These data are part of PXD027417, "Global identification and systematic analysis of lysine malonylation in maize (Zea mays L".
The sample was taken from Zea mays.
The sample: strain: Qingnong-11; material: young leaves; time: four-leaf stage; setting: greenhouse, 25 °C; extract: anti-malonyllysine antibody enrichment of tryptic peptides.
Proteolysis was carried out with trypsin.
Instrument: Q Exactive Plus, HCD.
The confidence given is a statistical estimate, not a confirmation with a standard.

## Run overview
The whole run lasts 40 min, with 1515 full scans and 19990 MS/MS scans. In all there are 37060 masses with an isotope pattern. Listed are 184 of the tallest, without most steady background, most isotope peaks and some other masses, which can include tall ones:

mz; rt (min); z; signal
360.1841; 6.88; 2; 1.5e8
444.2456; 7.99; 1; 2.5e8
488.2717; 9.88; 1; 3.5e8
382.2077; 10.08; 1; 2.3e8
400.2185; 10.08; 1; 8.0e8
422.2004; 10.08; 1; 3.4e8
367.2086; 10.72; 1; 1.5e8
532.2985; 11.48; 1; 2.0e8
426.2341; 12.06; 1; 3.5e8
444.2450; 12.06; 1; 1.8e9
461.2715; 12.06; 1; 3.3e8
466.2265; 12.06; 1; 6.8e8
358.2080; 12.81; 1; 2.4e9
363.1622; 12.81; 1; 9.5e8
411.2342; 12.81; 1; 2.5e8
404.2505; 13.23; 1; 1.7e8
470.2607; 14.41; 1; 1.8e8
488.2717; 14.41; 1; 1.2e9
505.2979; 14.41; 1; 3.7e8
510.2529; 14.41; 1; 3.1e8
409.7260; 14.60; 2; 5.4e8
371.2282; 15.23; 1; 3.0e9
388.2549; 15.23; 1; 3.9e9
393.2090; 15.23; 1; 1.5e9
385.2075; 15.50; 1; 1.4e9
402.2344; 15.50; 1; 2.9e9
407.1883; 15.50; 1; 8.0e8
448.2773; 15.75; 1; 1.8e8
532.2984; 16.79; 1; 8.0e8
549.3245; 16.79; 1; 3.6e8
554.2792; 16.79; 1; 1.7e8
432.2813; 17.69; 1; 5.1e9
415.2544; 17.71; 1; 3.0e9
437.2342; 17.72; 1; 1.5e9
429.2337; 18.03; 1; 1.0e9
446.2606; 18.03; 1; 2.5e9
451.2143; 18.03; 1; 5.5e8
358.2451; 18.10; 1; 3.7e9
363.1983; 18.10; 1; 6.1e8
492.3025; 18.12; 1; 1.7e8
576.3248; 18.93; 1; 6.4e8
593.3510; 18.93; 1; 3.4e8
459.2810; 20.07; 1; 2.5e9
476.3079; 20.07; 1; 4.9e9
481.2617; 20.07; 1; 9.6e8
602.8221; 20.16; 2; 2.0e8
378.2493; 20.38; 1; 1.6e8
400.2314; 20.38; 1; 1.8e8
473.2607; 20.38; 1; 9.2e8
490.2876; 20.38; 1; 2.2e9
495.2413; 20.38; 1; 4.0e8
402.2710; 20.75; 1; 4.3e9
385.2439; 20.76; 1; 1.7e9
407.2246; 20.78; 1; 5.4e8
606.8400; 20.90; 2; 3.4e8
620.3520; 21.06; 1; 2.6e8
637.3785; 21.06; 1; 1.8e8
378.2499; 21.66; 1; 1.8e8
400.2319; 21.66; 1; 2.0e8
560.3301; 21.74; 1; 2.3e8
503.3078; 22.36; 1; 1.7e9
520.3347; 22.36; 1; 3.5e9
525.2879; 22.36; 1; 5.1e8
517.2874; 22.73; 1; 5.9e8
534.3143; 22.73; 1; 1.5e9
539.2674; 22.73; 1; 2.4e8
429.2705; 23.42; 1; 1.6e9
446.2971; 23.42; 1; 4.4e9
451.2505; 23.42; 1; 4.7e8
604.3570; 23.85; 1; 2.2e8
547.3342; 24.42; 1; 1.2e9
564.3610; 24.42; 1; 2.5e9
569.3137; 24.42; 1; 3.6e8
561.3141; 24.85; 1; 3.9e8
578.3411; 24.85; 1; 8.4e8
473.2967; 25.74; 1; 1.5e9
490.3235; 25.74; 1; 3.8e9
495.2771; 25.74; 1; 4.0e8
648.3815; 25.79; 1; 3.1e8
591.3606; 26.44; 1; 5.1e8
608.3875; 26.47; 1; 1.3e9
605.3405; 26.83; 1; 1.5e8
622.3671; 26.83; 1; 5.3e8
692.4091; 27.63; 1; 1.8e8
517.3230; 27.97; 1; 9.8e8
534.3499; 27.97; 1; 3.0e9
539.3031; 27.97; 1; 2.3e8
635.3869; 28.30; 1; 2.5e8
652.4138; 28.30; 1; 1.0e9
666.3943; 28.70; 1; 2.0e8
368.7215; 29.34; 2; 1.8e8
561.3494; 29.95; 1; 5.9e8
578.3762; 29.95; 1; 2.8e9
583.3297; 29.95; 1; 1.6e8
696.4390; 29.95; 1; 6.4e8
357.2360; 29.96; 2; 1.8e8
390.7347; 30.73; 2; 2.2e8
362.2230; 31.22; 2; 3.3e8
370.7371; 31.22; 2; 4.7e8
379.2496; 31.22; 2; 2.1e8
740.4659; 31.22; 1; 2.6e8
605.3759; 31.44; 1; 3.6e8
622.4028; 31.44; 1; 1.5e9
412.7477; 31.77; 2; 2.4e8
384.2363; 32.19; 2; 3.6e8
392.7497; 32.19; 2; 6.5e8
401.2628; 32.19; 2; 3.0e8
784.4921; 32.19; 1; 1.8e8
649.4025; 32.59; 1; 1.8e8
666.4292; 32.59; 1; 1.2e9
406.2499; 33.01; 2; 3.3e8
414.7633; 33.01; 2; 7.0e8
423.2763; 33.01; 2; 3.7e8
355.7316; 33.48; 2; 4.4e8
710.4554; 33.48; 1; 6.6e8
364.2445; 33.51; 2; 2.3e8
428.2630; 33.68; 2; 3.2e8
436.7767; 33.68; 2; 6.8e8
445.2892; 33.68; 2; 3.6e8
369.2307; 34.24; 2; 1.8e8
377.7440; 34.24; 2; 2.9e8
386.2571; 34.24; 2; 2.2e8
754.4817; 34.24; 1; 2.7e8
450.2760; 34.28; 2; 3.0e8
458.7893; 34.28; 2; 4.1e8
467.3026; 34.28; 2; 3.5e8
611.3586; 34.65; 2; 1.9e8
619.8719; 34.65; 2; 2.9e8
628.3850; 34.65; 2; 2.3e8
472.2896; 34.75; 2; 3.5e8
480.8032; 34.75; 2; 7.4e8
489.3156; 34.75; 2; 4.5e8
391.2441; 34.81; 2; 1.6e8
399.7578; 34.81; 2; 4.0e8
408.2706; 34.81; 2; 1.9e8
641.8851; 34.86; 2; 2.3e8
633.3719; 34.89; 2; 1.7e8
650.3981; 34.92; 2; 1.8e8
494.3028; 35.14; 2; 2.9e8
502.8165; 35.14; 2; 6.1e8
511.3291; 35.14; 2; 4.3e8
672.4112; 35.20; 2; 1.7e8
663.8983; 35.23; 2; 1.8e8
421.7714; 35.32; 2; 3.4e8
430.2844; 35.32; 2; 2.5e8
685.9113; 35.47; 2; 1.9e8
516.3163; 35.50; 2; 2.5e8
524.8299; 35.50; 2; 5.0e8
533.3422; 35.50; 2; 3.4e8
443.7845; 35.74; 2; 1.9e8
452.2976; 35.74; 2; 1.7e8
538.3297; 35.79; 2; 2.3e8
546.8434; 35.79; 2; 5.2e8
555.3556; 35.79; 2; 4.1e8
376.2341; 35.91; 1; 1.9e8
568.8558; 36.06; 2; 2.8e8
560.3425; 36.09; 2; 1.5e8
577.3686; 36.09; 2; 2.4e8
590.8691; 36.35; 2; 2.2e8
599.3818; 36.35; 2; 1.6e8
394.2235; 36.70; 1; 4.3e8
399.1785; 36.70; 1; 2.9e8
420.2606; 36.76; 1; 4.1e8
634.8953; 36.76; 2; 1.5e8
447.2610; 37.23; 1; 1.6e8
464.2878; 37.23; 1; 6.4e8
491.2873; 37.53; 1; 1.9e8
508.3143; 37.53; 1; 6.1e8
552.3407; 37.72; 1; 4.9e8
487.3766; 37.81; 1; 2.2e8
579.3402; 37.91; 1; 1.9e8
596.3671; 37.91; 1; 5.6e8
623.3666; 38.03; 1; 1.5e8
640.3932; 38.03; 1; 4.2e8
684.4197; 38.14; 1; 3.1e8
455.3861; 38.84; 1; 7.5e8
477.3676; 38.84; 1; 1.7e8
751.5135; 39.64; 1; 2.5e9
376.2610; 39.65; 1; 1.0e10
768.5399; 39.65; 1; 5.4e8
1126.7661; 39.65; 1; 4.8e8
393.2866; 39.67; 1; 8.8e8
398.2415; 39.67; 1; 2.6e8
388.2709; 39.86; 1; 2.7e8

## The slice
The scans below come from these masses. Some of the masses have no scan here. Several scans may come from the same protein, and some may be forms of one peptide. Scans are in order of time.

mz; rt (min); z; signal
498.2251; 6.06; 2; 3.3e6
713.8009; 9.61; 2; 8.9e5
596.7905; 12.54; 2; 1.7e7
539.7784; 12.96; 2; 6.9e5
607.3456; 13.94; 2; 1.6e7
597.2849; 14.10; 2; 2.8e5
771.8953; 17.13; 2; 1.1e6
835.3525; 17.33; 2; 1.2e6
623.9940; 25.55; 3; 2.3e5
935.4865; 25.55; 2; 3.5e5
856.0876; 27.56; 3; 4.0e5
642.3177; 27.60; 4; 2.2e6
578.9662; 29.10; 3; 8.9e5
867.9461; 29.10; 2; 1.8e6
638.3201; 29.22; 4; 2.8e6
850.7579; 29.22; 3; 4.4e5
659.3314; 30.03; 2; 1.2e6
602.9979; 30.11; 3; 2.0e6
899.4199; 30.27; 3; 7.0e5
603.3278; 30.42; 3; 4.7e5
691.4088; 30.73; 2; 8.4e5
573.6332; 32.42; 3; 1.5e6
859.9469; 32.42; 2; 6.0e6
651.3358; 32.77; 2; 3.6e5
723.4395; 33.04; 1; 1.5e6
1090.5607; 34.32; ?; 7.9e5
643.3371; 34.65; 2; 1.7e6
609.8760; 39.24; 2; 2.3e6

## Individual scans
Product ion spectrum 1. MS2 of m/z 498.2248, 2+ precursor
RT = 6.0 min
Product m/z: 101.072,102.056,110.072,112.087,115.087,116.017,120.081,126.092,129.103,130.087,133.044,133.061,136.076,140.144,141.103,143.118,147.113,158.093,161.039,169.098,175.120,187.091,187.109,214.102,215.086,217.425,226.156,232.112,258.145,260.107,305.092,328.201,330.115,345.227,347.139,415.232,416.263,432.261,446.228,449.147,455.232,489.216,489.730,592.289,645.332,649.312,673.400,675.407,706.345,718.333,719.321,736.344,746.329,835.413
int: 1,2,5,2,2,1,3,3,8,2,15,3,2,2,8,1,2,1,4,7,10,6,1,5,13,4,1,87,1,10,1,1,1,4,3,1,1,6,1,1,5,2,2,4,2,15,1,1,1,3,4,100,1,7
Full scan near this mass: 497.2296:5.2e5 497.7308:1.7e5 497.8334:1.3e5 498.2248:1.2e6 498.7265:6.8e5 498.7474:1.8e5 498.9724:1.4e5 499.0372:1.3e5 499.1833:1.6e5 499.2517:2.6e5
Best candidate: C(cam)VSGC(cam)SGIR
Estimated probability: 99%
From: Pyruvate, phosphate dikinase 1, chloroplastic (PPDK1, P11155) (or a close relative)
Peak annotations: {"immonium R-NH3": 112.087, "a1": 133.044, "y1-NH3": 158.093, "VS-H2O internal": 169.098, "y1": 175.120, "VS internal": 187.109, "a2": 232.112, "SGI internal": 258.145, "b2": 260.107, "SGC(cam) internal": 305.092, "y3-NH3": 328.201, "y3": 345.227, "b3": 347.139, "y4-NH3": 415.232, "y4": 432.261, "prec-H2O(2+)": 489.216, "y5": 592.289, "y6": 649.312, "y7-H2O": 718.333, "y7-NH3": 719.321, "y7": 736.344, "y8": 835.413}

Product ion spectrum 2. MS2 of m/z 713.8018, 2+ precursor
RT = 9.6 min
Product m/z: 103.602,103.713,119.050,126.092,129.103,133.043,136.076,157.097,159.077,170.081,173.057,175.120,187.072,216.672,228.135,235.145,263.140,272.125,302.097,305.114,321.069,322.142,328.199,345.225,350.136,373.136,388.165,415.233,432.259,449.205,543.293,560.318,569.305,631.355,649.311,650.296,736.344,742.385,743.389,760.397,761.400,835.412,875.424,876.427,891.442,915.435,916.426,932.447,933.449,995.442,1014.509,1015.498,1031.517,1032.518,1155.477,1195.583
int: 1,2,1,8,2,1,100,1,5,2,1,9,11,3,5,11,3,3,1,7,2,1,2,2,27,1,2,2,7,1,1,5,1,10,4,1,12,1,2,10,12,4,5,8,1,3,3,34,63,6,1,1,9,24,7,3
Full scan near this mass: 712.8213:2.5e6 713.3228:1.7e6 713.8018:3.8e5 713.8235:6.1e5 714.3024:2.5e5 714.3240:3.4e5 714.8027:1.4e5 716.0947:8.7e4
Best candidate: GK(mal)C(cam)C(cam)VSGC(cam)SGIR
Estimated probability: 40%
From: Pyruvate, phosphate dikinase 1, chloroplastic (PPDK1, P11155) (or a close relative), if the peptide is right
Peak annotations: {"immonium C(cam)": 133.043, "y1": 175.120, "b2": 272.125, "y3-NH3": 328.199, "y3": 345.225, "y4-NH3": 415.233, "y4": 432.259, "y6": 649.311, "y7": 736.344, "y8": 835.412, "y9": 995.442, "y10": 1155.477}

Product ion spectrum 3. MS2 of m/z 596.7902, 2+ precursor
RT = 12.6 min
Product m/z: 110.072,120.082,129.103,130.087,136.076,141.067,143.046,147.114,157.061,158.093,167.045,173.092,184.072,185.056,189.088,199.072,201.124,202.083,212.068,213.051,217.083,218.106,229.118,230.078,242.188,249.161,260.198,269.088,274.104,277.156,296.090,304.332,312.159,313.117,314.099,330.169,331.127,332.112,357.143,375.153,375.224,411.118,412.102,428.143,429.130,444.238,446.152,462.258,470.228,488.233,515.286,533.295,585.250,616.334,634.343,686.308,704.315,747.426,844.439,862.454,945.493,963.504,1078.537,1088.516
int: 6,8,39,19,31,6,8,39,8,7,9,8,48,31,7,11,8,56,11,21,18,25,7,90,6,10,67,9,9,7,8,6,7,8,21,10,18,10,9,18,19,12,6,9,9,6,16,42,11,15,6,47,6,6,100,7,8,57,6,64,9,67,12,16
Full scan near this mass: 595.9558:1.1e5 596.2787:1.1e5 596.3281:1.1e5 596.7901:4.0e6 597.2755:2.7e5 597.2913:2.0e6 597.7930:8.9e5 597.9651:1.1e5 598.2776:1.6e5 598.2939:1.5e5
Best candidate: NDTDLTASDLK
Estimated probability: 99%
From: Pyruvate, phosphate dikinase 1, chloroplastic (PPDK1, P11155)
Peak annotations: {"y1-H2O": 129.103, "y1-NH3": 130.087, "y1": 147.114, "TA internal": 173.092, "DT-CO internal": 189.088, "DT-H2O internal": 199.072, "DL-CO internal": 201.124, "a2": 202.083, "b2-H2O": 212.068, "b2-NH3": 213.051, "DT internal": 217.083, "DL internal": 229.118, "b2": 230.078, "y2-H2O": 242.188, "y2": 260.198, "ASD internal": 274.104, "TDL-H2O internal": 312.159, "b3-H2O": 313.117, "b3-NH3": 314.099, "TDL internal": 330.169, "b3": 331.127, "DTD internal": 332.112, "TASD internal": 375.153, "y3": 375.224, "b4-H2O": 428.143, "b4-NH3": 429.130, "b4": 446.152, "y4": 462.258, "y5-H2O": 515.286, "y5": 533.295, "y6-H2O": 616.334, "y6": 634.343, "y7": 747.426, "y8-H2O": 844.439, "y8": 862.454, "y9-H2O": 945.493, "y9": 963.504, "y10": 1078.537}

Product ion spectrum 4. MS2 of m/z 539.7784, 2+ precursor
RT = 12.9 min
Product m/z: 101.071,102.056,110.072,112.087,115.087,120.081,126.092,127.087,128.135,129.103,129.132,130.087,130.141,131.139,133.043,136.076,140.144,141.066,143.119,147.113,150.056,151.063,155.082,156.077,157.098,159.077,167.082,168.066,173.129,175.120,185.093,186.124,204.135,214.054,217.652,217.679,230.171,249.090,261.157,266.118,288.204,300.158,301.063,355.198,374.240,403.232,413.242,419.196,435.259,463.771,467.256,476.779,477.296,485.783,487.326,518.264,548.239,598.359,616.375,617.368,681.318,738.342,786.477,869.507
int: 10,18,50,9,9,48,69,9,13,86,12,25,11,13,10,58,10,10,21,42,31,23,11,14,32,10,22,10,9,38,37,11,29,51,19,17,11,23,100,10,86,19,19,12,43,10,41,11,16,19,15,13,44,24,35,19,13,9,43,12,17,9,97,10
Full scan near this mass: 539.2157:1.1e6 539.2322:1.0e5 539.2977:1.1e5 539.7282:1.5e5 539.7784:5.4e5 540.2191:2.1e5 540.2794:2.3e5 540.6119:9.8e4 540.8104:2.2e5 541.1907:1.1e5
Best candidate: TM(ox)K(mal)ELLGGK
Estimated probability: 98%
From: Pyruvate, phosphate dikinase 1, chloroplastic (PPDK1, P11155)
Peak annotations: {"immonium E": 102.056, "y1-H2O": 129.103, "y1-NH3": 130.087, "y1": 147.113, "b2-CH4SO": 185.093, "y2-H2O": 186.124, "y2": 204.135, "b2": 249.090, "y3": 261.157, "y4": 374.240, "ELLG internal": 413.242, "y5": 487.326, "y6-H2O": 598.359, "y6": 616.375, "y6 isotope": 617.368}

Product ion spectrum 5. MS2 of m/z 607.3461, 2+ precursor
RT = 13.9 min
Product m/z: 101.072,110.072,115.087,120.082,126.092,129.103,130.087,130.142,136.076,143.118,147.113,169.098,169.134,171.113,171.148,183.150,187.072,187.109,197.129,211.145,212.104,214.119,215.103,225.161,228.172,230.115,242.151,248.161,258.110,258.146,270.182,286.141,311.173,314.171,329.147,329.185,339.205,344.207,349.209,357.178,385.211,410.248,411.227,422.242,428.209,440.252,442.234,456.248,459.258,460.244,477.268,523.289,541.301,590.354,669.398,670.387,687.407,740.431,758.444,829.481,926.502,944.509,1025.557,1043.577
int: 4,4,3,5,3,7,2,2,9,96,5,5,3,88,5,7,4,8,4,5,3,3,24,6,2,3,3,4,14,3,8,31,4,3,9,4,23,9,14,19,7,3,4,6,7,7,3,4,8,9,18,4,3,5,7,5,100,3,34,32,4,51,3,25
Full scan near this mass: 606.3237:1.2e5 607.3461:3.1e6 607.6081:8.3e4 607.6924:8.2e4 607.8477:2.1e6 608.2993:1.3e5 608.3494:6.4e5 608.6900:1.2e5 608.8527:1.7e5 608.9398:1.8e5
Best candidate: AVVDAAPIQTTK
Estimated probability: 99%
From: Pyruvate, phosphate dikinase 1, chloroplastic (PPDK1, P11155)
Peak annotations: {"immonium Q": 101.072, "y1-H2O": 129.103, "y1-NH3": 130.087, "a2": 143.118, "y1": 147.113, "AP internal": 169.098, "b2": 171.113, "PI-CO internal": 183.150, "DA internal": 187.072, "VD-CO internal": 187.109, "PI internal": 211.145, "QT-H2O internal": 212.104, "VD internal": 215.103, "QT internal": 230.115, "IQ internal": 242.151, "y2": 248.161, "DAA internal": 258.110, "b3": 270.182, "VDA internal": 286.141, "VVD internal": 314.171, "PIQ internal": 339.205, "y6(2+)": 344.207, "y3": 349.209, "VDAA internal": 357.178, "b4": 385.211, "APIQ internal": 410.248, "PIQT internal": 440.252, "b5": 456.248, "y4-H2O": 459.258, "y4-NH3": 460.244, "y4": 477.268, "PIQTT internal": 541.301, "y5": 590.354, "y6-H2O": 669.398, "y6": 687.407, "y7-H2O": 740.431, "y7": 758.444, "y8": 829.481, "y9-H2O": 926.502, "y9": 944.509, "y10-H2O": 1025.557, "y10": 1043.577}

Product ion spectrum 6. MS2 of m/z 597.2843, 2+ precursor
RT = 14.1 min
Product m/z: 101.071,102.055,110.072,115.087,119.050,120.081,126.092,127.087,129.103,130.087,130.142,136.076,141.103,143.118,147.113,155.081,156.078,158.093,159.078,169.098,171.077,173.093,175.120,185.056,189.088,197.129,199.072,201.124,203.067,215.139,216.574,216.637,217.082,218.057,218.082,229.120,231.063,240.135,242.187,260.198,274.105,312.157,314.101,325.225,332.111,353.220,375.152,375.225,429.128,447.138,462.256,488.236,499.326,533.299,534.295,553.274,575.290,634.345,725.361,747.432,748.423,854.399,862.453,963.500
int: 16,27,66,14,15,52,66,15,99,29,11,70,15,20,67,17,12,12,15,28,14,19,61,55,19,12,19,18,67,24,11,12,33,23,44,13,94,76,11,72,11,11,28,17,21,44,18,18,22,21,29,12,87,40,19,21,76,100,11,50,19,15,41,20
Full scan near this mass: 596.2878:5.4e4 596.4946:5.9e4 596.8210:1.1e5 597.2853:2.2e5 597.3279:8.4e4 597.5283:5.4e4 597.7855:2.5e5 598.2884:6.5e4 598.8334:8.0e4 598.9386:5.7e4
Against scan 3, this peptide measures about 0.99 Da heavier. Shared peaks include that scan's y2, y3, y4, y5, y6, y7, y8 and y9. Moved by the same mass: scan 3's b2 to 231.063, b3 to 332.111, b4 to 447.138.
Best candidate: N(deam)DTDLTASDLK
Estimated probability: 98%
From: Pyruvate, phosphate dikinase 1, chloroplastic (PPDK1, P11155)
Peak annotations: {"y1-H2O": 129.103, "y1-NH3": 130.087, "y1": 147.113, "a2": 203.067, "b2": 231.063, "y2-H2O": 242.187, "y2": 260.198, "ASD internal": 274.105, "b3-H2O": 314.101, "b3": 332.111, "TASD internal": 375.152, "y3": 375.225, "b4-H2O": 429.128, "b4": 447.138, "y4": 462.256, "y5": 533.299, "y5 isotope": 534.295, "y6": 634.345, "y7": 747.432, "y7 isotope": 748.423, "y8": 862.453, "y9": 963.500}

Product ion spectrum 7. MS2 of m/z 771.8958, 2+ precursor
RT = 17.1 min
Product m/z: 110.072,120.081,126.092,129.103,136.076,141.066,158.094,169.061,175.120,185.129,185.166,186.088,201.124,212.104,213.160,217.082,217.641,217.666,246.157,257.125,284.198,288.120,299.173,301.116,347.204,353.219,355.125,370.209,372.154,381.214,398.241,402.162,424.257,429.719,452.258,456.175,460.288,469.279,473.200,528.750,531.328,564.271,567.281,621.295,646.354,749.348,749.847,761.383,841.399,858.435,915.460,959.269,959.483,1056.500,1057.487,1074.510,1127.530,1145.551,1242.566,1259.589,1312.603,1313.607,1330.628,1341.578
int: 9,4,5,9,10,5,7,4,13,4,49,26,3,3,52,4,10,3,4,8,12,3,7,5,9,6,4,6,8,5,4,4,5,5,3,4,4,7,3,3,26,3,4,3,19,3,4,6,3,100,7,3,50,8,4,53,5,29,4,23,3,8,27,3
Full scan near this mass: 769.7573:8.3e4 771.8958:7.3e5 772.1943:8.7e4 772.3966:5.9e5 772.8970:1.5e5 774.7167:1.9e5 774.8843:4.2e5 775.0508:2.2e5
Best candidate: VLANADTPDDALTAR
Estimated probability: 99%
From: Pyruvate, phosphate dikinase 1, chloroplastic (PPDK1, P11155)
Peak annotations: {"y1-NH3": 158.094, "y1": 175.120, "LA internal": 185.129, "a2": 185.166, "AN internal": 186.088, "b2": 213.160, "DT internal": 217.082, "y2": 246.157, "ANA internal": 257.125, "b3": 284.198, "ADT internal": 288.120, "LAN internal": 299.173, "NAD internal": 301.116, "y3": 347.204, "LANA internal": 370.209, "ANAD internal": 372.154, "b4-NH3": 381.214, "b4": 398.241, "NADT internal": 402.162, "y8(2+)": 429.719, "y4": 460.288, "b5": 469.279, "y10-H2O(2+)": 528.750, "y5": 531.328, "y11-H2O(2+)": 564.271, "b6-NH3": 567.281, "y12-H2O(2+)": 621.295, "y6": 646.354, "y7": 761.383, "y8": 858.435, "y9": 959.483, "y10-H2O": 1056.500, "y10-NH3": 1057.487, "y10": 1074.510, "y11-H2O": 1127.530, "y11": 1145.551, "y12-NH3": 1242.566, "y12": 1259.589, "y13-NH3": 1313.607, "y13": 1330.628}

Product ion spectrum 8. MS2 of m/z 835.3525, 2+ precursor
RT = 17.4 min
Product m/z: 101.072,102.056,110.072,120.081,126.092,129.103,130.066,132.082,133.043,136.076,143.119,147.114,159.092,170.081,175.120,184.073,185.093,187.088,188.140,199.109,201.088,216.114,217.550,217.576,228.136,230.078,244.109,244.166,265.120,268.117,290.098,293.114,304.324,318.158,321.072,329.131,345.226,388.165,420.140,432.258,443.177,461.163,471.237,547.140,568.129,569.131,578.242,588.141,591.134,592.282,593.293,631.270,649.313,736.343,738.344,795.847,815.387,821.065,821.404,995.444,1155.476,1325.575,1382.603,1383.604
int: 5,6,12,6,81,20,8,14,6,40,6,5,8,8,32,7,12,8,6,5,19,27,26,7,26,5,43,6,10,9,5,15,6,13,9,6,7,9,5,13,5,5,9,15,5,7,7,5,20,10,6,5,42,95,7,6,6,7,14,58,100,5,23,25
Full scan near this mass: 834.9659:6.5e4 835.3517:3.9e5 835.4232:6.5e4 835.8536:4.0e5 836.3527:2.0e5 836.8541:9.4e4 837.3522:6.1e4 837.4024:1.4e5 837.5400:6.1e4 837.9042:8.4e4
Compared with scan 1, the neutral mass is about 674.26 Da heavier. Recurring here: that scan's y1, y3, y4, y6 and y7.
Best candidate: GWGK(mal)C(cam)C(cam)VSGC(cam)SGIR
Estimated probability: 99%
From: a variant or close relative of Pyruvate, phosphate dikinase 1, chloroplastic (PPDK1, P11155)
Peak annotations: {"immonium C(cam)": 133.043, "immonium W": 159.092, "y1": 175.120, "a2": 216.114, "b2": 244.109, "C(cam)C(cam) internal": 321.072, "y3": 345.226, "C(cam)C(cam)V internal": 420.140, "y4": 432.258, "y10(2+)": 578.242, "y6": 649.313, "y7": 736.343, "y9": 995.444, "y10": 1155.476}

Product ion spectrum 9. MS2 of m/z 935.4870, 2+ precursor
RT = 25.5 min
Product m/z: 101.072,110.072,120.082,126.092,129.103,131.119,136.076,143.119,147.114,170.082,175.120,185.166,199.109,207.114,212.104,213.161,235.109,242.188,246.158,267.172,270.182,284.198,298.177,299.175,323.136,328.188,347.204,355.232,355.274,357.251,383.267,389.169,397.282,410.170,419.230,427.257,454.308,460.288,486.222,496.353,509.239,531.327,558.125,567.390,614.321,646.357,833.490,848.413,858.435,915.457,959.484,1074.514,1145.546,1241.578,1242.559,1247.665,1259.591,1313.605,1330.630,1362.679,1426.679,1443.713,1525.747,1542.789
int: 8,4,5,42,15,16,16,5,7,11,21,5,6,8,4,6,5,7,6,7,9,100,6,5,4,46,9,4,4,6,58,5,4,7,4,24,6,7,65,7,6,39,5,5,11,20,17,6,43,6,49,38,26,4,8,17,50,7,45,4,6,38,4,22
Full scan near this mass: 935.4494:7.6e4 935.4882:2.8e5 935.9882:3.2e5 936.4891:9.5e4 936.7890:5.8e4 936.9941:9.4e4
Against scan 7, this peptide measures about 327.18 Da heavier. Recurring here: scan 7's y5, y6, y8, y9, y10, y11, y12 and y13.
Best candidate: LK(mal)VLANADTPDDALTAR
Estimated probability: 99%
From: Pyruvate, phosphate dikinase 1, chloroplastic (PPDK1, P11155)
Peak annotations: {"y1": 175.120, "VL-CO internal": 185.166, "TP internal": 199.109, "VL internal": 213.161, "y2": 246.158, "VLA internal": 284.198, "LAN internal": 299.175, "b2": 328.188, "y3": 347.204, "b3": 427.257, "y4": 460.288, "y5": 531.327, "y6": 646.357, "y8": 858.435, "y9": 959.484, "y10": 1074.514, "y11": 1145.546, "y12-H2O": 1241.578, "y12-NH3": 1242.559, "y12": 1259.591, "y13-NH3": 1313.605, "y13": 1330.630, "y14-NH3": 1426.679, "y14": 1443.713, "y15-NH3": 1525.747, "y15": 1542.789}

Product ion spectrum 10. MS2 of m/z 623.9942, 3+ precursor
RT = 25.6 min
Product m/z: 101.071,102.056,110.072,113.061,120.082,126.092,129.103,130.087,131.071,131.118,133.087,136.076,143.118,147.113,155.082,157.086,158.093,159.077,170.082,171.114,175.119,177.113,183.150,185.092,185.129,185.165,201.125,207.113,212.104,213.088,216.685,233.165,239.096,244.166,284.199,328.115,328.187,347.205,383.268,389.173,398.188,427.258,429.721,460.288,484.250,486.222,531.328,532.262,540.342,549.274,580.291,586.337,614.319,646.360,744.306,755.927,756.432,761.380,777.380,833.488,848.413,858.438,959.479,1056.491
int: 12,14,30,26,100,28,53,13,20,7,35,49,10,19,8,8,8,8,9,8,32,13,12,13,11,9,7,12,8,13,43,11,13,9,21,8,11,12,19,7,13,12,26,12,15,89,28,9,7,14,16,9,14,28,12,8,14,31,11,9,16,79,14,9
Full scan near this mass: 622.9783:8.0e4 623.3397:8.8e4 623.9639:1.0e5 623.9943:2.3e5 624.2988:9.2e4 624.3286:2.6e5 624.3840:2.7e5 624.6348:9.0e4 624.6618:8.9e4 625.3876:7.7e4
The same neutral mass as scan 9, in a different charge state and at about the same time. The peaks in common include scan 9's b3, y1, y3, y4, y5, y6, y8 and y9.
Best candidate: LK(mal)VLANADTPDDALTAR
Estimated probability: 99%
From: Pyruvate, phosphate dikinase 1, chloroplastic (PPDK1, P11155)
Peak annotations: {"y1-NH3": 158.093, "y1": 175.119, "VLA internal": 284.199, "PDD internal": 328.115, "b2": 328.187, "y3": 347.205, "b3": 427.258, "y8(2+)": 429.721, "y4": 460.288, "y5": 531.328, "b4": 540.342, "y6": 646.360, "y7": 761.380, "b16(2+)": 848.413, "y8": 858.438, "y9": 959.479, "y10-H2O": 1056.491}

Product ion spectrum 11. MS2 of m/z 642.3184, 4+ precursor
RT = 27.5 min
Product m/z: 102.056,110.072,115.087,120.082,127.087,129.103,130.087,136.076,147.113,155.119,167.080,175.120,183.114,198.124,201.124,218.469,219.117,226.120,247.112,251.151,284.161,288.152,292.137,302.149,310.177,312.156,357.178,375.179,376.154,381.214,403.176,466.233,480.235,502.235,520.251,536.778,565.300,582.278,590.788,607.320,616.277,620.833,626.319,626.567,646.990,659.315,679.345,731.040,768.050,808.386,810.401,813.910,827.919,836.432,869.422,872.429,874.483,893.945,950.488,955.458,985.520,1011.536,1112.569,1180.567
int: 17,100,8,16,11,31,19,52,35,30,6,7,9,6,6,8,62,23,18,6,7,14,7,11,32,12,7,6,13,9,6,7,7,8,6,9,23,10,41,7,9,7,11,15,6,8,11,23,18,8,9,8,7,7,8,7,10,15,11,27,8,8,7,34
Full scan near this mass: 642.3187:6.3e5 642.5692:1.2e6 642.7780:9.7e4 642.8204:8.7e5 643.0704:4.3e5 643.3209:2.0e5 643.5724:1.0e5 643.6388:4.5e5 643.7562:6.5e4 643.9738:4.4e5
Best candidate: M(ox)VEPGHLDQLLHPQFENPSAYK
Estimated probability: 99%
From: Pyruvate, phosphate dikinase 1, chloroplastic (PPDK1, P11155) (or a close relative)
Peak annotations: {"immonium E": 102.056, "immonium H": 110.072, "immonium F": 120.082, "y1-H2O": 129.103, "y1-NH3": 130.087, "immonium Y": 136.076, "y1": 147.113, "b2-CH4SO": 183.114, "PQ-CO internal": 198.124, "a2": 219.117, "PQ internal": 226.120, "b2": 247.112, "HL internal": 251.151, "PGH internal": 292.137, "y2": 310.177, "b3-CH4SO": 312.156, "LDQ internal": 357.178, "b3": 376.154, "y3": 381.214, "b5-CH4SO": 466.233, "PQFE internal": 502.235, "PGHLD internal": 520.251, "y5": 565.300, "y10-NH3(2+)": 582.278, "y10(2+)": 590.788, "PQFEN internal": 616.277, "prec-CH4SO(4+)": 626.319, "prec-CH4SO(4+) isotope": 626.567, "y11(2+)": 659.315, "y6": 679.345, "y19(3+)": 731.040, "y7": 808.386, "y14-NH3(2+)": 827.919, "y14(2+)": 836.432, "y15(2+)": 893.945, "y16(2+)": 950.488, "y8": 955.458, "y10": 1180.567}

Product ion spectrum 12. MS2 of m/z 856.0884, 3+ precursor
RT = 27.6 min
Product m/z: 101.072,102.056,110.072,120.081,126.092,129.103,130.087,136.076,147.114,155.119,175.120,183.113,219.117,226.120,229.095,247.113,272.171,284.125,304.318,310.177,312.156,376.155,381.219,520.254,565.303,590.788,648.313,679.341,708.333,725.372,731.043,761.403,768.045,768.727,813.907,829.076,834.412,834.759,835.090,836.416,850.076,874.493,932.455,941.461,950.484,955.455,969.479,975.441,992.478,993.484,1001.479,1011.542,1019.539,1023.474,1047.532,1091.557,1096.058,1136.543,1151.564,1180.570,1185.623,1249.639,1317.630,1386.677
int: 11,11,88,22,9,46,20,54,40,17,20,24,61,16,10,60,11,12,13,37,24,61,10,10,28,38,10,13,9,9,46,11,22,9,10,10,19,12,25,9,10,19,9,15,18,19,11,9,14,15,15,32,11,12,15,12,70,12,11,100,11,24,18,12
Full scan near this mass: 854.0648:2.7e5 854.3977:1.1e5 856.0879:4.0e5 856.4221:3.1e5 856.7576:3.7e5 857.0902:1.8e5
Same neutral mass as scan 11, at another charge and at about the same time. Shared peaks include scan 11's y3, y5, y6, y8, y10, y10(2+), y16(2+) and y19(3+).
Best candidate: M(ox)VEPGHLDQLLHPQFENPSAYK
Estimated probability: 99%
From: Pyruvate, phosphate dikinase 1, chloroplastic (PPDK1, P11155) (or a close relative)
Peak annotations: {"immonium Q": 101.072, "immonium E": 102.056, "immonium H": 110.072, "immonium F": 120.081, "y1-H2O": 129.103, "y1-NH3": 130.087, "immonium Y": 136.076, "y1": 147.114, "b2-CH4SO": 183.113, "a2": 219.117, "PQ internal": 226.120, "b2": 247.113, "EPG internal": 284.125, "y2": 310.177, "b3-CH4SO": 312.156, "b3": 376.155, "y3": 381.219, "PGHLD internal": 520.254, "y5": 565.303, "y10(2+)": 590.788, "PGHLDQ internal": 648.313, "y6": 679.341, "y19(3+)": 731.043, "prec-CH4SO(3+)": 834.759, "prec-CH4SO(3+) isotope": 835.090, "prec-H2O(3+)": 850.076, "y16(2+)": 950.484, "y8": 955.455, "b17-H2O(2+)": 992.478, "b17(2+)": 1001.479, "b9": 1023.474, "y18(2+)": 1047.532, "y19(2+)": 1096.058, "b10": 1136.543, "y20-H2O(2+)": 1151.564, "y10": 1180.570, "b11-CH4SO": 1185.623, "b11": 1249.639, "y11": 1317.630, "b12": 1386.677}

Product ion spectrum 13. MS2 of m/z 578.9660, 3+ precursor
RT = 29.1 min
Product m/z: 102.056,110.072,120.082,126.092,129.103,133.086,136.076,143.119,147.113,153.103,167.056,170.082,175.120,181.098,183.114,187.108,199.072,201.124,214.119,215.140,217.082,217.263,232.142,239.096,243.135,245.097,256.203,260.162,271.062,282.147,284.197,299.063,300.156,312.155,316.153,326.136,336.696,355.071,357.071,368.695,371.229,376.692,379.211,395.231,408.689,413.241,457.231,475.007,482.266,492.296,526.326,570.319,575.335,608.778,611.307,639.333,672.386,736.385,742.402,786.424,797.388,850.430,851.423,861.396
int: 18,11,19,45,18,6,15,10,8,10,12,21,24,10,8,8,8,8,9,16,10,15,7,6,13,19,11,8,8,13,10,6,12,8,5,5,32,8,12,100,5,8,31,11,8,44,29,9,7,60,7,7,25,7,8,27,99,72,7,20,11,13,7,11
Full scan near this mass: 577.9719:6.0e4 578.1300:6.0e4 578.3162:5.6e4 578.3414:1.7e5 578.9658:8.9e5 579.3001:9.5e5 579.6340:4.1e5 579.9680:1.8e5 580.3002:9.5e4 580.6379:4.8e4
Best candidate: IEK(mal)LSEVNPM(ox)LGFR
Estimated probability: 99%
From: Pyruvate, phosphate dikinase 1, chloroplastic (PPDK1, P11155) (or a close relative)
Peak annotations: {"immonium E": 102.056, "immonium F": 120.082, "y1": 175.120, "a2": 215.140, "b2": 243.135, "SEV internal": 316.153, "y6-CH4SO(2+)": 336.696, "y6(2+)": 368.695, "y3": 379.211, "b3": 457.231, "y4": 492.296, "b4": 570.319, "y5-CH4SO": 575.335, "y5": 639.333, "y6-CH4SO": 672.386, "y6": 736.385, "y7-CH4SO": 786.424, "y7": 850.430, "y7 isotope": 851.423}

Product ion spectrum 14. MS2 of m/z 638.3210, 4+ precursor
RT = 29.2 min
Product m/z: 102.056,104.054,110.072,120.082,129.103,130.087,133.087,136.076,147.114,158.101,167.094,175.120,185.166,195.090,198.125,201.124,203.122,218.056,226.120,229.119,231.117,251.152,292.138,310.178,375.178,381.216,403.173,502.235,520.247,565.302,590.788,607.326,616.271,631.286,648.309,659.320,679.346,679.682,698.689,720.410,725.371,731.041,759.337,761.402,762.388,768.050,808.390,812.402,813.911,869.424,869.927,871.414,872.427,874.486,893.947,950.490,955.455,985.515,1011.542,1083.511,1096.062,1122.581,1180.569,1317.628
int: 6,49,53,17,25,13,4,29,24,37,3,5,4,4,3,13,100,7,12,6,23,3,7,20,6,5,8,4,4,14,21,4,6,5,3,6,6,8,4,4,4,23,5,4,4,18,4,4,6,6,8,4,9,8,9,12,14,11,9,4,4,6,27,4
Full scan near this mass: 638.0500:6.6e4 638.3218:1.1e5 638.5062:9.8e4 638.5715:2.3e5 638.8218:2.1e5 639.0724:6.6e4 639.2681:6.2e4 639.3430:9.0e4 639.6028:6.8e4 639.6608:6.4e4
Relative to scan 12, the neutral mass is about 15.99 Da lighter. Shared peaks include scan 12's y6, y8, y10, y10(2+), y11, y16(2+), y19(2+) and y19(3+). Moved by the same mass: scan 12's b2 to 231.117.
Best candidate: MVEPGHLDQLLHPQFENPSAYK
Estimated probability: 99%
From: Pyruvate, phosphate dikinase 1, chloroplastic (PPDK1, P11155) (or a close relative)
Peak annotations: {"immonium E": 102.056, "immonium M": 104.054, "immonium H": 110.072, "immonium F": 120.082, "y1-H2O": 129.103, "y1-NH3": 130.087, "immonium Y": 136.076, "y1": 147.114, "GH-CO internal": 167.094, "GH internal": 195.090, "PQ-CO internal": 198.125, "VE-CO internal": 201.124, "a2": 203.122, "PQ internal": 226.120, "VE internal": 229.119, "b2": 231.117, "HL internal": 251.152, "PGH internal": 292.138, "y2": 310.178, "y3": 381.216, "PQFE internal": 502.235, "PGHLD internal": 520.247, "y5": 565.302, "y10(2+)": 590.788, "PQFEN internal": 616.271, "PGHLDQ internal": 648.309, "y11(2+)": 659.320, "y6": 679.346, "y17(3+)": 679.682, "y18(3+)": 698.689, "b13-H2O(2+)": 725.371, "y19(3+)": 731.041, "y7": 808.390, "y15(2+)": 893.947, "y16(2+)": 950.490, "y8": 955.455, "y9": 1083.511, "y19(2+)": 1096.062, "y10": 1180.569, "y11": 1317.628}

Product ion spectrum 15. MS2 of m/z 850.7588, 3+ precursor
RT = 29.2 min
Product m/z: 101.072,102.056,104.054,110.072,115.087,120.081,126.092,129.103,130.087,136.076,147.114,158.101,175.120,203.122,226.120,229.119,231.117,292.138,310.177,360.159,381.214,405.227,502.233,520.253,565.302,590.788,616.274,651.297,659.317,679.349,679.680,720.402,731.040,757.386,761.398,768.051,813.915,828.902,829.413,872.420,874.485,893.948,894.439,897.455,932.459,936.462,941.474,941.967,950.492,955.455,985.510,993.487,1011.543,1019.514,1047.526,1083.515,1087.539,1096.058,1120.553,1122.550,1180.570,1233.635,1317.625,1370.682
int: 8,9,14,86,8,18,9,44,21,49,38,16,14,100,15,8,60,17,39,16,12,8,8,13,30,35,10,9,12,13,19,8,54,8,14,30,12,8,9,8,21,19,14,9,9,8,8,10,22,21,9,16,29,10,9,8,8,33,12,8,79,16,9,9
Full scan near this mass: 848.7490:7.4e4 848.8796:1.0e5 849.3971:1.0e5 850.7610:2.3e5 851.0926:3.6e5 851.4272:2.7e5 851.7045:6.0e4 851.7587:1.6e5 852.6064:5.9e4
Same neutral mass as scan 14, in a different charge state and at about the same time. The peaks in common include scan 14's y10, y10(2+), y11, y11(2+), y15(2+), y16(2+), y19(2+) and y19(3+).
Best candidate: MVEPGHLDQLLHPQFENPSAYK
Estimated probability: 99%
From: Pyruvate, phosphate dikinase 1, chloroplastic (PPDK1, P11155) (or a close relative)
Peak annotations: {"immonium Q": 101.072, "immonium E": 102.056, "immonium M": 104.054, "immonium H": 110.072, "immonium F": 120.081, "y1-H2O": 129.103, "y1-NH3": 130.087, "immonium Y": 136.076, "y1": 147.114, "a2": 203.122, "PQ internal": 226.120, "VE internal": 229.119, "b2": 231.117, "PGH internal": 292.138, "y2": 310.177, "b3": 360.159, "y3": 381.214, "PGHL internal": 405.227, "PQFE internal": 502.233, "PGHLD internal": 520.253, "y5": 565.302, "y10(2+)": 590.788, "PQFEN internal": 616.274, "b6": 651.297, "y11(2+)": 659.317, "y6": 679.349, "y19(3+)": 731.040, "y15(2+)": 893.948, "y15(2+) isotope": 894.439, "b16(2+)": 936.462, "y16-H2O(2+)": 941.474, "y16-NH3(2+)": 941.967, "y16(2+)": 950.492, "y8": 955.455, "b17(2+)": 993.487, "y18(2+)": 1047.526, "y9": 1083.515, "y19-NH3(2+)": 1087.539, "y19(2+)": 1096.058, "b10": 1120.553, "y10": 1180.570, "b11": 1233.635, "y11": 1317.625, "b12": 1370.682}

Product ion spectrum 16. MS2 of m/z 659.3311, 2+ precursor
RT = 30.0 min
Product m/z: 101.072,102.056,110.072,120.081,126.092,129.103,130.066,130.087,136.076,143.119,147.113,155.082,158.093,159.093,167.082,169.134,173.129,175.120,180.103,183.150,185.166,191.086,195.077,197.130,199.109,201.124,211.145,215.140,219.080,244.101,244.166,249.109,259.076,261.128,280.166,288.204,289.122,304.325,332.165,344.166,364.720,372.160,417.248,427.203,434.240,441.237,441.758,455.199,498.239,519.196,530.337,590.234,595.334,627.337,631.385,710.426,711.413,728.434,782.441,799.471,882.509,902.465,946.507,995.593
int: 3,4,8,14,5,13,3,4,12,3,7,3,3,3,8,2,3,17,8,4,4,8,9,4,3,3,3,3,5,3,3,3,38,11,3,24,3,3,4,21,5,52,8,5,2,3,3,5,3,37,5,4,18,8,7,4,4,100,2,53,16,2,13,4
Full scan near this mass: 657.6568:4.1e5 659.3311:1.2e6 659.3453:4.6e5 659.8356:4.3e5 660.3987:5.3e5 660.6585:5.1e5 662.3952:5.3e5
Best candidate: (pyro)-QM(ox)IM(ox)APTLELR
Estimated probability: 99%
From: Pyruvate, phosphate dikinase 1, chloroplastic (PPDK1, P11155)
Peak annotations: {"immonium Q": 101.072, "immonium E": 102.056, "y1-NH3": 158.093, "y1": 175.120, "M(ox)A-CO internal": 191.086, "b2-CH4SO": 195.077, "TL-H2O internal": 197.130, "PT internal": 199.109, "TL internal": 215.140, "M(ox)A internal": 219.080, "b2": 259.076, "M(ox)I internal": 261.128, "y2": 288.204, "IM(ox)A internal": 332.165, "a3": 344.166, "y6(2+)": 364.720, "b3": 372.160, "y3": 417.248, "PTLE internal": 441.237, "b4-CH4SO": 455.199, "b4": 519.196, "y4": 530.337, "b5": 590.234, "prec-CH4SO(2+)": 627.337, "y5": 631.385, "y6-H2O": 710.426, "y6-NH3": 711.413, "y6": 728.434, "y7-NH3": 782.441, "y7": 799.471, "y8-CH4SO": 882.509, "y8": 946.507, "y9-CH4SO": 995.593}

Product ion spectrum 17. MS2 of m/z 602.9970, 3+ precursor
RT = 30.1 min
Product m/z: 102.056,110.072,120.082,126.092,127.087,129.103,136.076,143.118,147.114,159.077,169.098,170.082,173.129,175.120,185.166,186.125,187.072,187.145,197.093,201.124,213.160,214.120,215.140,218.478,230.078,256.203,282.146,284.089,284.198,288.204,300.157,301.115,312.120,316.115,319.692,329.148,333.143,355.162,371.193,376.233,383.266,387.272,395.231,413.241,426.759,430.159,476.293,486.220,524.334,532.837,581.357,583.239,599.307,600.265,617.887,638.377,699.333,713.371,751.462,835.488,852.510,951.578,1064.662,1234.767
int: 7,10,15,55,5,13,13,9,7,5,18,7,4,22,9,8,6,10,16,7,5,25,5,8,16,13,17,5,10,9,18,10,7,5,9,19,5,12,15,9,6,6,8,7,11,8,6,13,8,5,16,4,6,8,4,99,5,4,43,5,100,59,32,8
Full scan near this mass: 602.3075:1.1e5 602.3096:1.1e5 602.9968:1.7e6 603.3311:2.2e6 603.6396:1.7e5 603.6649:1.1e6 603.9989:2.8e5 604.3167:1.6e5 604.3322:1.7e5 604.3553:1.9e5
Best candidate: VNDAEK(mal)LVTIGGHVLR
Estimated probability: 99%
From: a variant or close relative of Pyruvate, phosphate dikinase 1, chloroplastic (PPDK1, P11155)
Peak annotations: {"immonium E": 102.056, "immonium H": 110.072, "DA-CO internal": 159.077, "VT-CO internal": 173.129, "y1": 175.120, "LV-CO internal": 185.166, "a2": 186.125, "DA internal": 187.072, "TI-CO internal": 187.145, "b2-NH3": 197.093, "VT internal": 201.124, "LV internal": 213.160, "b2": 214.120, "TI internal": 215.140, "ND internal": 230.078, "y2": 288.204, "NDA internal": 301.115, "b3-NH3": 312.120, "DAE internal": 316.115, "y6(2+)": 319.692, "b3": 329.148, "y7(2+)": 376.233, "y3": 387.272, "y8(2+)": 426.759, "NDAE internal": 430.159, "y9(2+)": 476.293, "y4": 524.334, "y10(2+)": 532.837, "y5": 581.357, "y6": 638.377, "y7": 751.462, "y8-NH3": 835.488, "y8": 852.510, "y9": 951.578, "y10": 1064.662}

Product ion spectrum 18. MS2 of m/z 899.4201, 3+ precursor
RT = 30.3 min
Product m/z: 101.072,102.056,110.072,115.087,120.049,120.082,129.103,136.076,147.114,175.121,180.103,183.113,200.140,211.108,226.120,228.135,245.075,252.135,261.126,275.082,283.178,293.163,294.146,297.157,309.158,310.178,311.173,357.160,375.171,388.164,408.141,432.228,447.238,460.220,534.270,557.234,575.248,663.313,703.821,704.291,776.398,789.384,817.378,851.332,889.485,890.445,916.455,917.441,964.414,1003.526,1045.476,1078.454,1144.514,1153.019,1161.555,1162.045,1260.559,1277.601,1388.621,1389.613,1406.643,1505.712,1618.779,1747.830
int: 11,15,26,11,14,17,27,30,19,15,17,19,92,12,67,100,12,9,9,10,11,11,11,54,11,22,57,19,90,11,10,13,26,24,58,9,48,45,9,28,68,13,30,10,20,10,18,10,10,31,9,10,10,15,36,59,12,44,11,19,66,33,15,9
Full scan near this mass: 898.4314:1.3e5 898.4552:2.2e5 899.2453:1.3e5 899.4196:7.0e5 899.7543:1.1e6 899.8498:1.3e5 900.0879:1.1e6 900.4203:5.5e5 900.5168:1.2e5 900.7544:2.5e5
Best candidate: NLM(ox)PQAYDELVENC(cam)NILESHYK
Estimated probability: 99%
From: Pyruvate, phosphate dikinase 1, chloroplastic (PPDK1, P11155)
Peak annotations: {"immonium Q": 101.072, "immonium E": 102.056, "immonium H": 110.072, "y1-H2O": 129.103, "immonium Y": 136.076, "y1": 147.114, "a2": 200.140, "b2-NH3": 211.108, "PQ internal": 226.120, "b2": 228.135, "DE internal": 245.075, "LM(ox) internal": 261.126, "NC(cam) internal": 275.082, "PQA internal": 297.157, "y2": 310.178, "b3-CH4SO": 311.173, "b3-H2O": 357.160, "b3": 375.171, "C(cam)NI internal": 388.164, "YDE internal": 408.141, "y3": 447.238, "PQAY internal": 460.220, "y4": 534.270, "PQAYD internal": 575.248, "y5": 663.313, "y11(2+)": 703.821, "PQAYDE internal": 704.291, "y6": 776.398, "y7": 889.485, "y8": 1003.526, "b9": 1078.454, "y19(2+)": 1161.555, "y19(2+) isotope": 1162.045, "y10": 1277.601, "y11-NH3": 1389.613, "y11": 1406.643, "y12": 1505.712, "y14": 1747.830}

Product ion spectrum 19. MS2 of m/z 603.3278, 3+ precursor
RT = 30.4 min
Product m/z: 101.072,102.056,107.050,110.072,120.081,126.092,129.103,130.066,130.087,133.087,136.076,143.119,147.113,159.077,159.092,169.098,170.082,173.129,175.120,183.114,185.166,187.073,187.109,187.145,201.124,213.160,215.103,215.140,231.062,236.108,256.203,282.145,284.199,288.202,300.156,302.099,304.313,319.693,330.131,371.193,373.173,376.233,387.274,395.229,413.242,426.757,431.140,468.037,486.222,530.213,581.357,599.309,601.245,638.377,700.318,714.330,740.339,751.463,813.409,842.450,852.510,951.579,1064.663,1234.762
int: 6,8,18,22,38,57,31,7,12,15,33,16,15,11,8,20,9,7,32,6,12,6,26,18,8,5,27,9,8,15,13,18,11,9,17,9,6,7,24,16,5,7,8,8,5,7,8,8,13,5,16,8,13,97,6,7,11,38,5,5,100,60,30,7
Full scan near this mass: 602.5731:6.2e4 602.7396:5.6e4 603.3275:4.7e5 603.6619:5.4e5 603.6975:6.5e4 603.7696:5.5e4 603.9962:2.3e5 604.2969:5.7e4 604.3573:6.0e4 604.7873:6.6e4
Compared with scan 17, the neutral mass is about 0.99 Da heavier. The peaks in common include that scan's y6, y6(2+), y7, y7(2+), y8, y8(2+), y9 and y10. Moved by the same mass: scan 17's b3 to 330.131.
Best candidate: VN(deam)DAEK(mal)LVTIGGHVLR
Estimated probability: 90%
From: a variant or close relative of Pyruvate, phosphate dikinase 1, chloroplastic (PPDK1, P11155)
Peak annotations: {"immonium E": 102.056, "immonium H": 110.072, "DA-CO internal": 159.077, "VT-CO internal": 173.129, "y1": 175.120, "VT-H2O internal": 183.114, "LV-CO internal": 185.166, "DA internal": 187.073, "a2": 187.109, "TI-CO internal": 187.145, "VT internal": 201.124, "LV internal": 213.160, "b2": 215.103, "TI internal": 215.140, "N(deam)D internal": 231.062, "y2": 288.202, "N(deam)DA internal": 302.099, "y6(2+)": 319.693, "b3": 330.131, "y7(2+)": 376.233, "y3": 387.274, "y8(2+)": 426.757, "N(deam)DAE internal": 431.140, "b5": 530.213, "y5": 581.357, "y6": 638.377, "y7": 751.463, "y8": 852.510, "y9": 951.579, "y10": 1064.663}

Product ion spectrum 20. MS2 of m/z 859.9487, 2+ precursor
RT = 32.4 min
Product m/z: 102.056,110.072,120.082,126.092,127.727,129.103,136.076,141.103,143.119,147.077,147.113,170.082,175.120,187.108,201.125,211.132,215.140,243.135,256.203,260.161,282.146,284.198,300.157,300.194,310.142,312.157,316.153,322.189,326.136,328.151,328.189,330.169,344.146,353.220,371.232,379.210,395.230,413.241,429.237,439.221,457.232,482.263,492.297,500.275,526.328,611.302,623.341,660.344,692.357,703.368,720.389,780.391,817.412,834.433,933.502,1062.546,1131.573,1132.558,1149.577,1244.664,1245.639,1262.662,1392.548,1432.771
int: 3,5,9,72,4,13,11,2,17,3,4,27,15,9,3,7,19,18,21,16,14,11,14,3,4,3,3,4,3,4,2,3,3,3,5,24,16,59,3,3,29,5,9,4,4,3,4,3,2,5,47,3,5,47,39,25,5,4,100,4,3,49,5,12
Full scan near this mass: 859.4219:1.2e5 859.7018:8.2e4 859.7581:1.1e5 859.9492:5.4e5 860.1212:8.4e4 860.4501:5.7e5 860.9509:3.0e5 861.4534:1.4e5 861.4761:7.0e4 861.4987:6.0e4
Relative to scan 13, this peptide measures about 15.99 Da lighter. The peaks in common include scan 13's b2, b3, y1, y3 and y4. Moved by the same mass: scan 13's y5 to 623.341, y6 to 720.389, y7 to 834.433.
Best candidate: IEK(mal)LSEVNPMLGFR
Estimated probability: 99%
From: Pyruvate, phosphate dikinase 1, chloroplastic (PPDK1, P11155) (or a close relative)
Peak annotations: {"immonium E": 102.056, "immonium F": 120.082, "y1": 175.120, "LS internal": 201.125, "a2": 215.140, "b2": 243.135, "K(mal)L-CO internal": 300.194, "LSE-H2O internal": 312.157, "SEV internal": 316.153, "y2": 322.189, "EK(mal)-H2O internal": 326.136, "K(mal)L internal": 328.189, "LSE internal": 330.169, "EK(mal) internal": 344.146, "y3": 379.210, "a3": 429.237, "b3-H2O": 439.221, "b3": 457.232, "y4": 492.297, "y5": 623.341, "y6-NH3": 703.368, "y6": 720.389, "y7-NH3": 817.412, "y7": 834.433, "y8": 933.502, "y9": 1062.546, "y10-H2O": 1131.573, "y10-NH3": 1132.558, "y10": 1149.577, "y11-NH3": 1245.639, "y11": 1262.662}

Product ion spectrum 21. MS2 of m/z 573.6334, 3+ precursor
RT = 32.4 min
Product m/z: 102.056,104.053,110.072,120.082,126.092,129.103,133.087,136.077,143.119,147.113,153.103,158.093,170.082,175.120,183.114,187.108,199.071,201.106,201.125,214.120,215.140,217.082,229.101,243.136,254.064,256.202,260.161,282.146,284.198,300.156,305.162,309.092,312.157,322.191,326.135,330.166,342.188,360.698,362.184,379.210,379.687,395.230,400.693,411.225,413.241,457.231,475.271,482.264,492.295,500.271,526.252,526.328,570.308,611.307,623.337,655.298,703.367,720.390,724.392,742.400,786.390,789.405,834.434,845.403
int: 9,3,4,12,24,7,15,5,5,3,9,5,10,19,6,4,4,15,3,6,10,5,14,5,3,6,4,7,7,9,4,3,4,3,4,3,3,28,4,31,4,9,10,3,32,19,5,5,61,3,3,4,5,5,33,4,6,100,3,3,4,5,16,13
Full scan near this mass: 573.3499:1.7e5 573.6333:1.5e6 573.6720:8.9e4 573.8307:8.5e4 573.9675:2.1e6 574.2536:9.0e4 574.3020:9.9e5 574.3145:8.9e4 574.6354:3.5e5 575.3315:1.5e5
The same neutral mass as scan 20, in a different charge state and at about the same time. The peaks in common include that scan's b3, y1, y2, y3, y4, y5, y6 and y7.
Best candidate: IEK(mal)LSEVNPMLGFR
Estimated probability: 99%
From: Pyruvate, phosphate dikinase 1, chloroplastic (PPDK1, P11155) (or a close relative)
Peak annotations: {"immonium E": 102.056, "immonium M": 104.053, "immonium F": 120.082, "y1-NH3": 158.093, "y1": 175.120, "LS-H2O internal": 183.114, "SE-H2O internal": 199.071, "PM-CO internal": 201.106, "LS internal": 201.125, "VN internal": 214.120, "a2": 215.140, "SE internal": 217.082, "PM internal": 229.101, "b2": 243.136, "y2-NH3": 305.162, "LSE-H2O internal": 312.157, "y2": 322.191, "LSE internal": 330.166, "PML internal": 342.188, "y6(2+)": 360.698, "y3-NH3": 362.184, "y3": 379.210, "b3": 457.231, "y4-NH3": 475.271, "y4": 492.295, "y5": 623.337, "y6-NH3": 703.367, "y6": 720.390, "b6": 786.390, "y7": 834.434}

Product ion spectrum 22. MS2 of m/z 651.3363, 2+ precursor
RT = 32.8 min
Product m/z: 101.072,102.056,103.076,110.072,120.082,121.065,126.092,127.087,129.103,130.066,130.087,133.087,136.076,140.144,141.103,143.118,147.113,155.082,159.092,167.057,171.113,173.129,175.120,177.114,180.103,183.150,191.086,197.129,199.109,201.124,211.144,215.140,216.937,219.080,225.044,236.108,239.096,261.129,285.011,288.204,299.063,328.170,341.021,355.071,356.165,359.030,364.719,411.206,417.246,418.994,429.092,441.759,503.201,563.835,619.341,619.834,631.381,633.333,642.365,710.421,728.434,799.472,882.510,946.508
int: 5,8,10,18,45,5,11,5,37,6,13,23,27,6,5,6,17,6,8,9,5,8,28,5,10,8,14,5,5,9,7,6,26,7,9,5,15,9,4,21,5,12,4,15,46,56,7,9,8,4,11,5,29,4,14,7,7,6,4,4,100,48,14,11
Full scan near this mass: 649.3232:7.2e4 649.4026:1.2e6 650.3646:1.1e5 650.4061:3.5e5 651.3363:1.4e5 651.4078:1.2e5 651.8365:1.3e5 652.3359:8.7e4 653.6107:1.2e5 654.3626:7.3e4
Against scan 16, the neutral mass is about 15.99 Da lighter. Recurring here: that scan's y1, y2, y3, y5, y6, y6(2+), y7 and y8. Shifted by that mass: scan 16's b3 to 356.165, b4 to 503.201.
Best candidate: (pyro)-QMIM(ox)APTLELR
Estimated probability: 99%
From: Pyruvate, phosphate dikinase 1, chloroplastic (PPDK1, P11155)
Peak annotations: {"immonium Q": 101.072, "immonium E": 102.056, "y1": 175.120, "y2": 288.204, "a3": 328.170, "b3": 356.165, "y6(2+)": 364.719, "y3": 417.246, "b4": 503.201, "prec-CH4SO(2+)": 619.341, "prec-CH4SO(2+) isotope": 619.834, "y5": 631.381, "y6-H2O": 710.421, "y6": 728.434, "y7": 799.472, "y8-CH4SO": 882.510, "y8": 946.508}

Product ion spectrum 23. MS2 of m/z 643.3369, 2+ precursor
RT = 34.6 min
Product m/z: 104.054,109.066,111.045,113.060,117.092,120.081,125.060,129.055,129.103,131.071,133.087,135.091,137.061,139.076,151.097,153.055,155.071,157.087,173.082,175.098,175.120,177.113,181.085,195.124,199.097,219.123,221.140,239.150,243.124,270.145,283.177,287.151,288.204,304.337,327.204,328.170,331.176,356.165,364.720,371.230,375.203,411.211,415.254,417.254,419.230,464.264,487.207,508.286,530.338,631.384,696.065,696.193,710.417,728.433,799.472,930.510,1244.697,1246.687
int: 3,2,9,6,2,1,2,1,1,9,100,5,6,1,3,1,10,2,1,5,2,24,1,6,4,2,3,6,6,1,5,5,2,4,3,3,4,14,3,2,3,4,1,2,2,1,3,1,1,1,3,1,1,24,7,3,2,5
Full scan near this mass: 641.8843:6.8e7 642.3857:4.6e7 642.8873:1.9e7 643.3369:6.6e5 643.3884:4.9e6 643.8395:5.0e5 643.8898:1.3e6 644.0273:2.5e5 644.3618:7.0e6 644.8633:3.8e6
Compared with scan 22, the neutral mass is about 16.00 Da lighter. Shared peaks include that scan's b3, y1, y2, y5, y6, y6(2+) and y7. Moved by the same mass: that scan's b4 to 487.207, y8 to 930.510.
Best candidate: (pyro)-QMIMAPTLELR
Estimated probability: 99%
From: Pyruvate, phosphate dikinase 1, chloroplastic (PPDK1, P11155)
Peak annotations: {"immonium M": 104.054, "y1": 175.120, "APT internal": 270.145, "y2": 288.204, "a3": 328.170, "b3": 356.165, "y6(2+)": 364.720, "b4": 487.207, "y4": 530.338, "y5": 631.384, "y6-H2O": 710.417, "y6": 728.433, "y7": 799.472, "y8": 930.510}

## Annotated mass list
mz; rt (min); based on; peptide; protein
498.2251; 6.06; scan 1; C(cam)VSGC(cam)SGIR; PPDK1 (or a close relative)
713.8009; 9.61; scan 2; GK(mal)C(cam)C(cam)VSGC(cam)SGIR (only a guess); PPDK1 (or a close relative), if the peptide is right
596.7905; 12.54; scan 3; NDTDLTASDLK; PPDK1
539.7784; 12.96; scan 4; TM(ox)K(mal)ELLGGK; PPDK1
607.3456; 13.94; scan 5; AVVDAAPIQTTK; PPDK1
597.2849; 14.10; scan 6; N(deam)DTDLTASDLK; PPDK1
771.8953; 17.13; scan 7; VLANADTPDDALTAR; PPDK1
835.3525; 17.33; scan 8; GWGK(mal)C(cam)C(cam)VSGC(cam)SGIR; a variant or close relative of PPDK1
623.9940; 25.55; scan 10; LK(mal)VLANADTPDDALTAR; PPDK1
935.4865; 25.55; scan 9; LK(mal)VLANADTPDDALTAR; PPDK1
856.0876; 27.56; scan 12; M(ox)VEPGHLDQLLHPQFENPSAYK; PPDK1 (or a close relative)
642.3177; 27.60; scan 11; M(ox)VEPGHLDQLLHPQFENPSAYK; PPDK1 (or a close relative)
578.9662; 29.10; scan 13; IEK(mal)LSEVNPM(ox)LGFR; PPDK1 (or a close relative)
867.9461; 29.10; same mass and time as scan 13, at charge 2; IEK(mal)LSEVNPM(ox)LGFR; PPDK1 (or a close relative)
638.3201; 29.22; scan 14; MVEPGHLDQLLHPQFENPSAYK; PPDK1 (or a close relative)
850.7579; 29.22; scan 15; MVEPGHLDQLLHPQFENPSAYK; PPDK1 (or a close relative)
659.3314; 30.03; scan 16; (pyro)-QM(ox)IM(ox)APTLELR; PPDK1
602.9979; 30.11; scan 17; VNDAEK(mal)LVTIGGHVLR; a variant or close relative of PPDK1
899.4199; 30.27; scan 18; NLM(ox)PQAYDELVENC(cam)NILESHYK; PPDK1
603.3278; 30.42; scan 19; VN(deam)DAEK(mal)LVTIGGHVLR; a variant or close relative of PPDK1
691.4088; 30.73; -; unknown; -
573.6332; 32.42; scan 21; IEK(mal)LSEVNPMLGFR; PPDK1 (or a close relative)
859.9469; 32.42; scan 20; IEK(mal)LSEVNPMLGFR; PPDK1 (or a close relative)
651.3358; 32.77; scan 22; (pyro)-QMIM(ox)APTLELR; PPDK1
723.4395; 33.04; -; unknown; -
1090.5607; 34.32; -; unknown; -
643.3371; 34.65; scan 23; (pyro)-QMIMAPTLELR; PPDK1
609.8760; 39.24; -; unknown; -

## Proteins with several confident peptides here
- Scans 1, 3, 4, 5, 6, 7, 8, 9, 10, 11, 12, 13, 14, 15, 16, 17, 18, 19, 20, 21, 22 and 23: 12 peptides of Pyruvate, phosphate dikinase 1, chloroplastic (PPDK1, P11155) or of its close relatives. Scan 2 may belong here too.